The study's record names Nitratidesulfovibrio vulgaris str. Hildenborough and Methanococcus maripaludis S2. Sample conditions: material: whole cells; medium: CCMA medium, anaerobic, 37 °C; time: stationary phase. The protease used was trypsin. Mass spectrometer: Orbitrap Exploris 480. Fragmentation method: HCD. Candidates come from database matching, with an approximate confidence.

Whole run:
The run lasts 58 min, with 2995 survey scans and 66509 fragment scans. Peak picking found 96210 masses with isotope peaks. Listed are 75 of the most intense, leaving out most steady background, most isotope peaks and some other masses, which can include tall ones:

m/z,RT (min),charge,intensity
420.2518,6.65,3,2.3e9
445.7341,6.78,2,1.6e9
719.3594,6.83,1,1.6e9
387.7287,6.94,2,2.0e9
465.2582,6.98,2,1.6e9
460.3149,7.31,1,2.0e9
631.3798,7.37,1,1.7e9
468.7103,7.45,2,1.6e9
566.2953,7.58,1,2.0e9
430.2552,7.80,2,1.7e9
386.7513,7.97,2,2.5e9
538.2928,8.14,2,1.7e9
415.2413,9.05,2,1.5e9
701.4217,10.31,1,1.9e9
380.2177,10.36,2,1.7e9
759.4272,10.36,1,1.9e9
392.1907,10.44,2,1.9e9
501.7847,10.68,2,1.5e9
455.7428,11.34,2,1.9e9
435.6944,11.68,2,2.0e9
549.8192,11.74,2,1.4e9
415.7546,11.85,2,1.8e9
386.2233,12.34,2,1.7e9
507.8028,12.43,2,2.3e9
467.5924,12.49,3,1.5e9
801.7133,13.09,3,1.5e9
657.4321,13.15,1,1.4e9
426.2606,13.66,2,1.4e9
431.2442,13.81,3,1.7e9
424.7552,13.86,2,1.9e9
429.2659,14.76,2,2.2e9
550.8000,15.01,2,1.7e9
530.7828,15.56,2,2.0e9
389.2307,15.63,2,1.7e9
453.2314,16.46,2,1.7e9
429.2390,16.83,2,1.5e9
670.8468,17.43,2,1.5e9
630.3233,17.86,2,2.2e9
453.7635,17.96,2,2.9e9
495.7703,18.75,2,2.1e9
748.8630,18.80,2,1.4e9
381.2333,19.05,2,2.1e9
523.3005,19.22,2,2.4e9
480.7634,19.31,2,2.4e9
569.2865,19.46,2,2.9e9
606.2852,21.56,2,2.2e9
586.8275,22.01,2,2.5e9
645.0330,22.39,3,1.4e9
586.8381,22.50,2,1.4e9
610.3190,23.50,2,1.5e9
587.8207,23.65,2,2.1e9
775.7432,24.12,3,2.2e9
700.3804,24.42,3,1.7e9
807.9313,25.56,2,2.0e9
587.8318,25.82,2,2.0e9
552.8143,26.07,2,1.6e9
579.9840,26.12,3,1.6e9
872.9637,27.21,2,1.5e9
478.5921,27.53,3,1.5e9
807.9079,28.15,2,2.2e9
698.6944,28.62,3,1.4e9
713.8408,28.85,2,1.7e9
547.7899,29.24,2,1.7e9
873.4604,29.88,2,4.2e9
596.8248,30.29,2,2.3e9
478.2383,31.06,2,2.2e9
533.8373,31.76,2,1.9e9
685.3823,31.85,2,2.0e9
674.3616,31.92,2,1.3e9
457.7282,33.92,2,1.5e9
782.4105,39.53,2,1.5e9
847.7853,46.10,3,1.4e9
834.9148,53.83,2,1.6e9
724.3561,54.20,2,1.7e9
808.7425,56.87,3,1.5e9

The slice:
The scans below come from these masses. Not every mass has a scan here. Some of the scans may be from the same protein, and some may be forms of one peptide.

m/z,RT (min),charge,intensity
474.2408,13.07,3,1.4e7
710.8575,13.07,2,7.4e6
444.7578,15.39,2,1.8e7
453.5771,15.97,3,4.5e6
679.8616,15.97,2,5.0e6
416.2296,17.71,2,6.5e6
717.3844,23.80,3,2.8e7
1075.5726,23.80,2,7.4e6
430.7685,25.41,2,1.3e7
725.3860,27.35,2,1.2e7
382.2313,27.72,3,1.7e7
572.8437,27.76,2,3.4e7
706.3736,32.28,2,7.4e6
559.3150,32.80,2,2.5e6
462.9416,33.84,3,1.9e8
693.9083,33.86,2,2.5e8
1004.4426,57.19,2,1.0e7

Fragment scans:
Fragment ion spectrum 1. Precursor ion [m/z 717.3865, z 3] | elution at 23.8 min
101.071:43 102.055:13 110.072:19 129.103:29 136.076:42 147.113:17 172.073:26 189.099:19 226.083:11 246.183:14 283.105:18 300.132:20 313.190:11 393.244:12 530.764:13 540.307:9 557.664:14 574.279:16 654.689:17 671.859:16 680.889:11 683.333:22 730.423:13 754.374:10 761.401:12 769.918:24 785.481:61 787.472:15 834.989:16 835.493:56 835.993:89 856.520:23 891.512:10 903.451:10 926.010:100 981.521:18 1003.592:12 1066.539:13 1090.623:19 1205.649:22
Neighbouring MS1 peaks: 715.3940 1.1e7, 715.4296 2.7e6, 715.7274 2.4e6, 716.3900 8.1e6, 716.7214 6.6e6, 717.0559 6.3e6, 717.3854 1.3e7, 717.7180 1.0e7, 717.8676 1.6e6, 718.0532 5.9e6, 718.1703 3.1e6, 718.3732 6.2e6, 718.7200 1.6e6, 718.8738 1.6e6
Peaks accounted for: immonium Q (101.071); immonium E (102.055); immonium H (110.072); y_1-H2O (129.103); y_1 (147.113); b_2 (172.073); y_2 (246.183); b_3-NH3 (283.105); b_3 (300.132); internal-PSK (313.190); y_7++ (393.244); b_10++ (530.764); internal-PLTEV (540.307); b_11++ (574.279); y_12++ (671.859); b_13++ (683.333); y_14-NH3++ (761.401); y_14++ (769.918); y_7 (785.481); y_8 (856.520); b_17++ (903.451); y_17++ (926.010); y_18-NH3++ (981.521); y_9 (1003.592); y_10 (1090.623); y_11 (1205.649)
Match: GNQPSKPVHDSFAPLTEVVK [confident, 99%]

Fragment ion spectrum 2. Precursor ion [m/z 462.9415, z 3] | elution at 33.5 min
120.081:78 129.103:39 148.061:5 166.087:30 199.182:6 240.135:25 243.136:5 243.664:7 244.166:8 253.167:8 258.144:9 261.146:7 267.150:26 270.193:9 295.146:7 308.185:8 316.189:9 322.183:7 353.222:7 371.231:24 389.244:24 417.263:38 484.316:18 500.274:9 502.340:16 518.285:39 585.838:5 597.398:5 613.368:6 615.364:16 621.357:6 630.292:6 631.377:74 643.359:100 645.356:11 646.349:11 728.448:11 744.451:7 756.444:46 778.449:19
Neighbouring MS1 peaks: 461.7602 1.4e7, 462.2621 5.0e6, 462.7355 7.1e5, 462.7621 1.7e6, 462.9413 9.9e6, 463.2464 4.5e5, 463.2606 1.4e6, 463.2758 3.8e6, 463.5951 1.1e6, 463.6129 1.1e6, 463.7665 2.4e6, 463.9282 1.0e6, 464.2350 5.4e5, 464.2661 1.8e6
Peaks accounted for: immonium F (120.081); y_1 (148.061); internal-EK-H2O (240.135); y_2-H2O (243.136); b_2-NH3 (253.167); internal-EK (258.144); y_2 (261.146); b_2 (270.193); y_5++ (316.189); b_5++ (322.183); y_3-H2O (371.231); y_3 (389.244); b_3 (417.263); internal-LIEK (484.316); y_4-H2O (500.274); y_4 (518.285); a_5 (615.364); b_5 (643.359); a_6 (728.448); y_6 (744.451); b_6 (756.444)
Match: IRFPELIEKIE [confident, 99%]

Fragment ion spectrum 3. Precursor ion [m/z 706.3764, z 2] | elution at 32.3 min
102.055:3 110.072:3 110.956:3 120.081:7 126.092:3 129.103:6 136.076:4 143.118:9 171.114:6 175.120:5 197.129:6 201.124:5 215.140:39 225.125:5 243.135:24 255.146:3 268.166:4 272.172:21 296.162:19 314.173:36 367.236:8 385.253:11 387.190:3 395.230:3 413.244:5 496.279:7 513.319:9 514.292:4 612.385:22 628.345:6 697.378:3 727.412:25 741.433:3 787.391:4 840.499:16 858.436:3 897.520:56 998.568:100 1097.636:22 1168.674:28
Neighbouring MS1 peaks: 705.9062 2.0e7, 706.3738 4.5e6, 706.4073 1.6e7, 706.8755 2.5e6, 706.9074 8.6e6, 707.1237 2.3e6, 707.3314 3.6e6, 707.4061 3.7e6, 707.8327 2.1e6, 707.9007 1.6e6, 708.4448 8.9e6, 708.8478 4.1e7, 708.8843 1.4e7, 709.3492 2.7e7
Peaks accounted for: immonium E (102.055); immonium F (120.081); y_1 (175.120); precursor-H2O++ (697.378)
Match: VRESLFSMLSSR [tentative, 40%] or VDRHM[+15.9949]RTNIPR via the M+1 peak [doubtful, 15%]
Different peptides fit this precursor.
Another precursor seems to contribute: EIAVTGLDVQIPR (2+, m/z 705.91): b_2 (243.135); y_2 (272.172); b_3 (314.173); y_3 (385.253); y_5 (612.385); y_6 (727.412); y_7 (840.499); y_8 (897.520); y_9 (998.568); y_10 (1097.636); y_11 (1168.674)

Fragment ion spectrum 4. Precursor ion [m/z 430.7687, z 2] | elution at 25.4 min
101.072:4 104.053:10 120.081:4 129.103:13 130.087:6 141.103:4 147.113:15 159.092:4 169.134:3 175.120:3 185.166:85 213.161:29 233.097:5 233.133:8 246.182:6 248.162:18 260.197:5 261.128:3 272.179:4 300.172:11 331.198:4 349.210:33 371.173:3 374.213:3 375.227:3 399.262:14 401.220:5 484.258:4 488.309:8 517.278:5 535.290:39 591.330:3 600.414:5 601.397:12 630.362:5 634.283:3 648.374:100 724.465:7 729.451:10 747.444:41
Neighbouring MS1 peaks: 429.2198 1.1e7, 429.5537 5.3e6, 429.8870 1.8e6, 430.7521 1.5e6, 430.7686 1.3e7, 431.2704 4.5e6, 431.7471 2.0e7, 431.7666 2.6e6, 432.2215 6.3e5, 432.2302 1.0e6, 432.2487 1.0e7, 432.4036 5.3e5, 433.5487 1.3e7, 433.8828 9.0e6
Peaks accounted for: y_1-H2O (129.103); y_1-NH3 (130.087); y_1 (147.113); immonium W (159.092); a_2 (185.166); b_2 (213.161); y_2 (248.162); internal-IW-CO (272.179); internal-IW (300.172); y_3-H2O (331.198); y_3 (349.210); internal-IWT (401.220); y_4-H2O (517.278); y_4 (535.290); y_5-H2O (630.362); y_5 (648.374); y_6 (747.444)
Match: IVIWTTK [fairly confident, 95%]

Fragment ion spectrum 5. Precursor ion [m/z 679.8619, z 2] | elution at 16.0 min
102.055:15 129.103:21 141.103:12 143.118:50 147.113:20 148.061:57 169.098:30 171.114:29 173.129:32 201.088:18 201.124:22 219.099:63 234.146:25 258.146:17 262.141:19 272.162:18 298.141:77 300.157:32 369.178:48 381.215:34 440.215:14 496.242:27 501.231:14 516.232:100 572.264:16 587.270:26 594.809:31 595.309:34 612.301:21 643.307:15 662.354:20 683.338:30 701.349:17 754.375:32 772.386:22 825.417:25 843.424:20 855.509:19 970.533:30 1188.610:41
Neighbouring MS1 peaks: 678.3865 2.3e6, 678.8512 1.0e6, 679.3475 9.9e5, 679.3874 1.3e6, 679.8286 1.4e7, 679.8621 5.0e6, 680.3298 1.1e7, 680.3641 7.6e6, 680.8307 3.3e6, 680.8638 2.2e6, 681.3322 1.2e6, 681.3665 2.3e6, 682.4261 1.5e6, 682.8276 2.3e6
Peaks accounted for: y_1-H2O (129.103); a_2 (143.118); y_1 (147.113); b_2 (171.114); b_3 (258.146); y_2 (262.141); y_11++ (594.809); y_11++ 13C (595.309); y_8 (855.509); y_9 (970.533); y_11 (1188.610)
Match: AVSMDAGRPLVDK [confident, 99%]
Another precursor seems to contribute: TVAASEAAAAPAEAE (2+, m/z 679.83): y_1 (148.061); b_2 (201.124); y_2 (219.099); b_3 (272.162); y_5 (516.232); y_6 (587.270); b_8 (701.349); b_9 (772.386); b_10 (843.424)

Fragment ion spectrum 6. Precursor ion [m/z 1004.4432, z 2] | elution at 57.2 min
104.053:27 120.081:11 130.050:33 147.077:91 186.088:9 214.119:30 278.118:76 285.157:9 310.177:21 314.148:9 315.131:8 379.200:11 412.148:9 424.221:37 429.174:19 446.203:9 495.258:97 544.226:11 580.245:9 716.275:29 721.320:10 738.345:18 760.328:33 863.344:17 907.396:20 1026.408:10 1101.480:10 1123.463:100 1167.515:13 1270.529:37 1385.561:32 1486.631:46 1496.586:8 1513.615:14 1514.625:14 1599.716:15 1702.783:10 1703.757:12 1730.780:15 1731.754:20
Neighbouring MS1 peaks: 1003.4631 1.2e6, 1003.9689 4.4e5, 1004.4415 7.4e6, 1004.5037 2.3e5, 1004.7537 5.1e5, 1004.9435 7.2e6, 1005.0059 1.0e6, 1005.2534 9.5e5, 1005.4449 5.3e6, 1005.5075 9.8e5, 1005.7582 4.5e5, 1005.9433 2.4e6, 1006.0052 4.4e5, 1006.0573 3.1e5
Peaks accounted for: nothing assigned
Match: not identified

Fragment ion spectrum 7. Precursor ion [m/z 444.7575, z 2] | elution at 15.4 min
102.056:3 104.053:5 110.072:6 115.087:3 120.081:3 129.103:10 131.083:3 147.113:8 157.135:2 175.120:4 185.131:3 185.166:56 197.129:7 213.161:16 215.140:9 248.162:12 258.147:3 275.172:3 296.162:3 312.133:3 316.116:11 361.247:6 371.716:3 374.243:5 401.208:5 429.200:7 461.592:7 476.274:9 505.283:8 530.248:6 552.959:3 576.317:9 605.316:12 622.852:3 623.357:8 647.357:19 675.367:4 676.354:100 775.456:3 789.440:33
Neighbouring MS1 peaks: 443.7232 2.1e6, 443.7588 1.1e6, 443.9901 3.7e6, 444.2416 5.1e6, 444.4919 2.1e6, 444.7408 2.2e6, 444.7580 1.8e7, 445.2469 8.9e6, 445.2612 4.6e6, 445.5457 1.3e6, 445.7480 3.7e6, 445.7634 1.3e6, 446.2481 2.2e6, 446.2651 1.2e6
Peaks accounted for: immonium E (102.056); y_1-H2O (129.103); y_1 (147.113); internal-LA-CO (157.135); internal-LA (185.131); a_2 (185.166); internal-IT-H2O (197.129); b_2 (213.161); internal-IT (215.140); y_2 (248.162); internal-AED (316.116); y_3 (361.247); internal-LAED (429.200); y_4 (476.274); y_5 (605.316); y_6 (676.354); y_7 (789.440)
Match: VLAEDITK [confident, 99%]

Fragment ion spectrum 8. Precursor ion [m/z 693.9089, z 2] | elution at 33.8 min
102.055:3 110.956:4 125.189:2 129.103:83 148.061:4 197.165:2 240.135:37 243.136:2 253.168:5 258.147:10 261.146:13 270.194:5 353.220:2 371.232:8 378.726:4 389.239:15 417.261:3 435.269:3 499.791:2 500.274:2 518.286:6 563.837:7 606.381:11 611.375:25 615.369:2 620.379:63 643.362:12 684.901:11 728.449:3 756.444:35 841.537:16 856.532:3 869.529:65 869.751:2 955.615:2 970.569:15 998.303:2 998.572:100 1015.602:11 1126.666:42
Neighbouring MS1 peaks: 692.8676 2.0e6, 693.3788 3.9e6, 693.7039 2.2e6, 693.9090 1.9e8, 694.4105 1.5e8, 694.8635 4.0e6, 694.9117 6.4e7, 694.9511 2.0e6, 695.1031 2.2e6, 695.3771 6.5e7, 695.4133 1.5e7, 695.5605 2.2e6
Same neutral mass as scan 2, at another charge and at about the same time. Recurring here: scan 2's b_2, b_3, b_5, b_6, y_1, y_2, y_3 and y_4.
Peaks accounted for: immonium E (102.055); y_1 (148.061); internal-EK-H2O (240.135); y_2-H2O (243.136); b_2-NH3 (253.168); internal-EK (258.147); y_2 (261.146); b_2 (270.194); y_3-H2O (371.232); b_6++ (378.726); y_3 (389.239); b_3 (417.261); b_7++ (435.269); b_8++ (499.791); y_4-H2O (500.274); y_4 (518.286); b_9++ (563.837); b_10-H2O++ (611.375); b_10++ (620.379); b_5 (643.362); precursor-H2O++ (684.901); a_6 (728.449); b_6 (756.444); a_7 (841.537); b_7 (869.529); b_8 (998.572); b_9 (1126.666)
Match: IRFPELIEKIE [confident, 99%]

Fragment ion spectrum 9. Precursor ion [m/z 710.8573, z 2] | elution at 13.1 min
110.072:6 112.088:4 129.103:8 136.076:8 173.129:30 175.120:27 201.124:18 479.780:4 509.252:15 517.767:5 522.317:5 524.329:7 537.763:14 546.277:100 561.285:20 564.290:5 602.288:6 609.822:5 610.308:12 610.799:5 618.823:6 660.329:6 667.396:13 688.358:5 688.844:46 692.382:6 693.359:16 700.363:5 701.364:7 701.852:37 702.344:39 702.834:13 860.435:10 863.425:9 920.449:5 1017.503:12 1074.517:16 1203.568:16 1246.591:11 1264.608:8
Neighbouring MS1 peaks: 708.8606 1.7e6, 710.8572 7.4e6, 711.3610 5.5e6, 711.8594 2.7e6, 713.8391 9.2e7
Peaks accounted for: immonium R-NH3 (112.088); immonium Y (136.076); a_2 (173.129); y_1 (175.120); b_2 (201.124); y_9-NH3++ (509.252); y_9++ (517.767); y_10-NH3++ (537.763); y_10++ (546.277); y_5 (561.285); y_11-NH3++ (602.288); y_11++ (610.799); y_12++ (660.329); y_6-NH3 (700.363); precursor-H2O++ (701.852); precursor-NH3++ (702.344); b_8 (860.435); y_7-NH3 (863.425); y_8-NH3 (920.449); y_9-NH3 (1017.503); y_10-NH3 (1074.517); y_11-NH3 (1203.568); b_12 (1246.591)
Match: TVEGPGYRPAMSR [confident, 99%]

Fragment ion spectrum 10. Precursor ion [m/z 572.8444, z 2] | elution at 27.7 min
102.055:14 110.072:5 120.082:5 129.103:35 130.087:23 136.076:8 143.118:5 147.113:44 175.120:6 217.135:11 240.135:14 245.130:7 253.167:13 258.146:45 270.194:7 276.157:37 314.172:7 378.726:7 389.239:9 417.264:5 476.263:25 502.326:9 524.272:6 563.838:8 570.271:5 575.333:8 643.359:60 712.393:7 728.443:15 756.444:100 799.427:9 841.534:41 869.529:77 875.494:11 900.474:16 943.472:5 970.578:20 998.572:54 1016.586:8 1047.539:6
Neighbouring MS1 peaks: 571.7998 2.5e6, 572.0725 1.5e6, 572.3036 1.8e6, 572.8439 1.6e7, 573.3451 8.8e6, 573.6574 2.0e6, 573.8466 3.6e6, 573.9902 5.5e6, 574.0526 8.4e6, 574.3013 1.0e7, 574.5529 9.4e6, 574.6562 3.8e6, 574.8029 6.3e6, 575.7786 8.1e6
Against scan 2, this peptide measures about 242.13 Da lighter. Recurring here: scan 2's b_2, b_3, b_5 and b_6. Shifted by that mass: scan 2's y_3 to 147.113 (y_1 here), y_4 to 276.157 (y_2 here), y_6 to 502.326 (y_4 here).
Peaks accounted for: immonium E (102.055); immonium F (120.082); y_1-H2O (129.103); y_1-NH3 (130.087); y_1 (147.113); internal-FP-CO (217.135); internal-FP (245.130); b_2-NH3 (253.167); y_2-H2O (258.146); b_2 (270.194); y_2 (276.157); b_6++ (378.726); y_3 (389.239); b_3 (417.264); y_4 (502.326); precursor-H2O++ (563.838); b_5 (643.359); b_6 (756.444); a_7 (841.534); b_7 (869.529); y_7 (875.494); a_8 (970.578); b_8 (998.572)
Match: IRFPELIEK [confident, 99%]

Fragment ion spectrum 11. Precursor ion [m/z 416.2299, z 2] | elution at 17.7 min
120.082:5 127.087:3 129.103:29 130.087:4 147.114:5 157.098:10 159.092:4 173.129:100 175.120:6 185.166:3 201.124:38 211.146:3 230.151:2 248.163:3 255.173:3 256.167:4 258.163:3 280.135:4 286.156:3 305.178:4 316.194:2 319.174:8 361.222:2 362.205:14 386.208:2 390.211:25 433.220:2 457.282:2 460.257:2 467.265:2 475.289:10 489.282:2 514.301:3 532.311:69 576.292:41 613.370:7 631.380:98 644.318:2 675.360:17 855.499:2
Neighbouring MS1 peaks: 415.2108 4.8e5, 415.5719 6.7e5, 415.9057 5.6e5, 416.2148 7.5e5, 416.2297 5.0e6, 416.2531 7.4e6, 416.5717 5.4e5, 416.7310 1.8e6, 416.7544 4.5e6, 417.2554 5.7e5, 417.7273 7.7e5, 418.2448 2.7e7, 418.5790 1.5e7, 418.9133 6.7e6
Peaks accounted for: a_2 (129.103); b_2 (157.098); immonium W (159.092); y_1 (175.120); b_3 (256.167); y_5-NH3++ (280.135); y_3 (319.174); y_4 (390.211); y_5 (576.292); y_6 (675.360)
Match: GVVWAGSR [confident, 99%]
Another precursor seems to contribute: SLVGLGGTK (2+, m/z 416.25): y_1 (147.114); b_2 (201.124); y_2 (248.163); y_4 (362.205); y_5 (475.289); y_6 (532.311); y_7 (631.380)

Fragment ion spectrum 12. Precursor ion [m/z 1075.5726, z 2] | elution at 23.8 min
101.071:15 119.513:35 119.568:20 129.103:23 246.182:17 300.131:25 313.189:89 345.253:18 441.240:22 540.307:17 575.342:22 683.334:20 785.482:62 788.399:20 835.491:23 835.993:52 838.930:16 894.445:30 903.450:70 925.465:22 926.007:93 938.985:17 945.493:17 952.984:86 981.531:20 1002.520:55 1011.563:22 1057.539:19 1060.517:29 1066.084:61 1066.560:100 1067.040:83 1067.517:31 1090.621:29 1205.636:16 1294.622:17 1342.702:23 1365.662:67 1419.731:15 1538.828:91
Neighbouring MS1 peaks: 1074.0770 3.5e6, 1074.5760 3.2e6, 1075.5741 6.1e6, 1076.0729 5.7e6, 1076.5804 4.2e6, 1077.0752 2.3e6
The same neutral mass as scan 1, in a different charge state and at about the same time. Shared peaks include that scan's b_3, b_13++, b_17++, y_2, y_7, y_10, y_11 and y_17++.
Peaks accounted for: immonium Q (101.071); y_1-H2O (129.103); y_2 (246.182); b_3 (300.131); internal-PSK (313.189); y_3 (345.253); internal-PLTEV (540.307); y_5 (575.342); b_13++ (683.334); y_7 (785.482); b_15++ (788.399); b_16++ (838.930); b_17-H2O++ (894.445); b_17++ (903.450); y_17++ (926.007); b_9 (945.493); b_18++ (952.984); y_18-NH3++ (981.531); b_19++ (1002.520); b_10 (1060.517); precursor-H2O++ (1066.560); y_10 (1090.621); y_11 (1205.636); b_12 (1294.622); y_12 (1342.702); b_13 (1365.662); y_14 (1538.828)
Match: GNQPSKPVHDSFAPLTEVVK [confident, 99%]

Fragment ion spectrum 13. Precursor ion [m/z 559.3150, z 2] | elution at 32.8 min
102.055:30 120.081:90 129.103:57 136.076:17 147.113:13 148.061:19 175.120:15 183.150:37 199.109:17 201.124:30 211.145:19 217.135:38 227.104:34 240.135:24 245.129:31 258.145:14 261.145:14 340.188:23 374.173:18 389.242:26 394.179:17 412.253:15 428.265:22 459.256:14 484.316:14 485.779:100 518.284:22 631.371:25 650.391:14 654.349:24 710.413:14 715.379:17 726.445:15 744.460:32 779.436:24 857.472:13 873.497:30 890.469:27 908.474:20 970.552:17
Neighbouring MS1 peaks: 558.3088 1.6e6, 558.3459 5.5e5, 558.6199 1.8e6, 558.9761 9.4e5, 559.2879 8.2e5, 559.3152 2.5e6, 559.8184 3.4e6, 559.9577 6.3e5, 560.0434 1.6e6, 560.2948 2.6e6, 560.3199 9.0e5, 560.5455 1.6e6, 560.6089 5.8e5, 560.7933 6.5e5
Compared with scan 2, the neutral mass is about 269.19 Da lighter. Recurring here: that scan's y_1, y_2, y_3, y_4 and y_6. Shifted by that mass: that scan's b_5 to 374.173 (b_3 here).
Peaks accounted for: immonium E (102.055); immonium F (120.081); y_1 (148.061); internal-PE-CO (199.109); a_2 (217.135); internal-PE (227.104); internal-EK-H2O (240.135); b_2 (245.129); internal-EK (258.145); y_2 (261.145); internal-PEL (340.188); b_3 (374.173); y_3 (389.242); internal-LIEK (484.316); y_4 (518.284); y_5 (631.371); internal-PELIEK (710.413); y_6-H2O (726.445); y_6 (744.460); b_7 (857.472); y_7 (873.497)
Match: FPELIEKIE [confident, 99%]

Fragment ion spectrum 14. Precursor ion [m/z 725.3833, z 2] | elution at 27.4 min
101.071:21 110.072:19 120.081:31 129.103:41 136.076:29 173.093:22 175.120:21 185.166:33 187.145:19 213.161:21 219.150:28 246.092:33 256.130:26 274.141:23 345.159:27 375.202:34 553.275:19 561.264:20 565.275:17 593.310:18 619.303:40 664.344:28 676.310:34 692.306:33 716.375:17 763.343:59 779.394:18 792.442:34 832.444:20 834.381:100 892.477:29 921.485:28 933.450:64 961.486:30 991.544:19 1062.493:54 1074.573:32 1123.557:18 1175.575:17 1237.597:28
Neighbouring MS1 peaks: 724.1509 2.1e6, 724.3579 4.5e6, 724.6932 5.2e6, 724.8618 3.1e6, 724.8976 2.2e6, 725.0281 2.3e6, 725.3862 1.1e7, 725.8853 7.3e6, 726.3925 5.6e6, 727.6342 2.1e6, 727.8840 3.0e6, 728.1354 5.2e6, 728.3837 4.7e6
Peaks accounted for: nothing assigned
Match: no reliable match
A peptide near this m/z would explain some peaks: TATLEVAAMADEAR (2+, m/z 724.86): b_2 (173.093); y_1 (175.120); b_3 (274.141); y_5 (561.264); y_6 (692.306); y_7 (763.343); y_8 (834.381); y_9 (933.450); y_10 (1062.493); y_11 (1175.575)

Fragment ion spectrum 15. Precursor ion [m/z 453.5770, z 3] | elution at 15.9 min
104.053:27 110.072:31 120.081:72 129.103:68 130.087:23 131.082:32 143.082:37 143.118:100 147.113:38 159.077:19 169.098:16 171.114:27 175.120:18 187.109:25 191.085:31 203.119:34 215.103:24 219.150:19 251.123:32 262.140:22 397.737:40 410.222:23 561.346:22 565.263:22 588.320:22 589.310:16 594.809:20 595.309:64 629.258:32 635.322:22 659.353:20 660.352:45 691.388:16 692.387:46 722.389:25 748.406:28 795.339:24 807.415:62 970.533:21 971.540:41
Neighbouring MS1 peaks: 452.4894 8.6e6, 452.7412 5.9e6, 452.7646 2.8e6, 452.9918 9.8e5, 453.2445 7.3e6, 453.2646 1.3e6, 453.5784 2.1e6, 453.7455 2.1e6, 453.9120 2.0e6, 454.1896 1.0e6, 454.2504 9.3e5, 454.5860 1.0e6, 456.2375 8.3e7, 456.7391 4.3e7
The same neutral mass as scan 5, at another charge and at about the same time. Shared peaks include scan 5's b_2, y_1, y_2, y_9 and y_11++.
Peaks accounted for: immonium M (104.053); y_1-H2O (129.103); y_1-NH3 (130.087); a_2 (143.118); y_1 (147.113); b_2 (171.114); y_2 (262.140); y_11++ (594.809); y_9 (970.533)
Match: AVSMDAGRPLVDK [fairly confident, 90%]

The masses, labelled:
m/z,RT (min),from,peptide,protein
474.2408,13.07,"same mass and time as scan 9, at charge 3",TVEGPGYRPAMSR,"Methyltransferase, putative (Q72BV3)"
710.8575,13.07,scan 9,TVEGPGYRPAMSR,"Methyltransferase, putative (Q72BV3)"
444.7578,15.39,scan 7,VLAEDITK,"Methyltransferase, putative (Q72BV3)"
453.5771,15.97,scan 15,AVSMDAGRPLVDK,fruG
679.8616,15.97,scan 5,AVSMDAGRPLVDK,fruG
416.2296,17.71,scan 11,GVVWAGSR,"Methyltransferase, putative (Q72BV3)"
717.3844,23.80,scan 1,GNQPSKPVHDSFAPLTEVVK,fruG
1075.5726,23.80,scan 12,GNQPSKPVHDSFAPLTEVVK,fruG
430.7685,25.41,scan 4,IVIWTTK,"Methyltransferase, putative (Q72BV3)"
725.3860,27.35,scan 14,not assigned,-
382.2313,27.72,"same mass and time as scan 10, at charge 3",IRFPELIEK,fruG
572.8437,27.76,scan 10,IRFPELIEK,fruG
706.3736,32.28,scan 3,VRESLFSMLSSR (only a guess),"Methyltransferase, putative (Q72BV3), if the peptide is right"
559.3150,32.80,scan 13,FPELIEKIE,fruG
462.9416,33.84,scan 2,IRFPELIEKIE,fruG
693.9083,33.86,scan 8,IRFPELIEKIE,fruG
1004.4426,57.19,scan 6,not assigned,-

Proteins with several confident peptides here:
- Scans 1, 2, 5, 8, 10, 12, 13 and 15: 5 peptides of Coenzyme F420 hydrogenase subunit gamma (fruG, Q6LXG7, Methanococcus maripaludis). These scans cover residues 99-118, 190-202 and 218-228 of its 228 residues.
- Scans 4, 7, 9 and 11: 4 peptides of Methyltransferase, putative (DVU_1531, Q72BV3, Nitratidesulfovibrio vulgaris). These scans cover residues 15-27, 40-47, 99-106 and 181-187 of its 190 residues. Scan 3 may belong here too.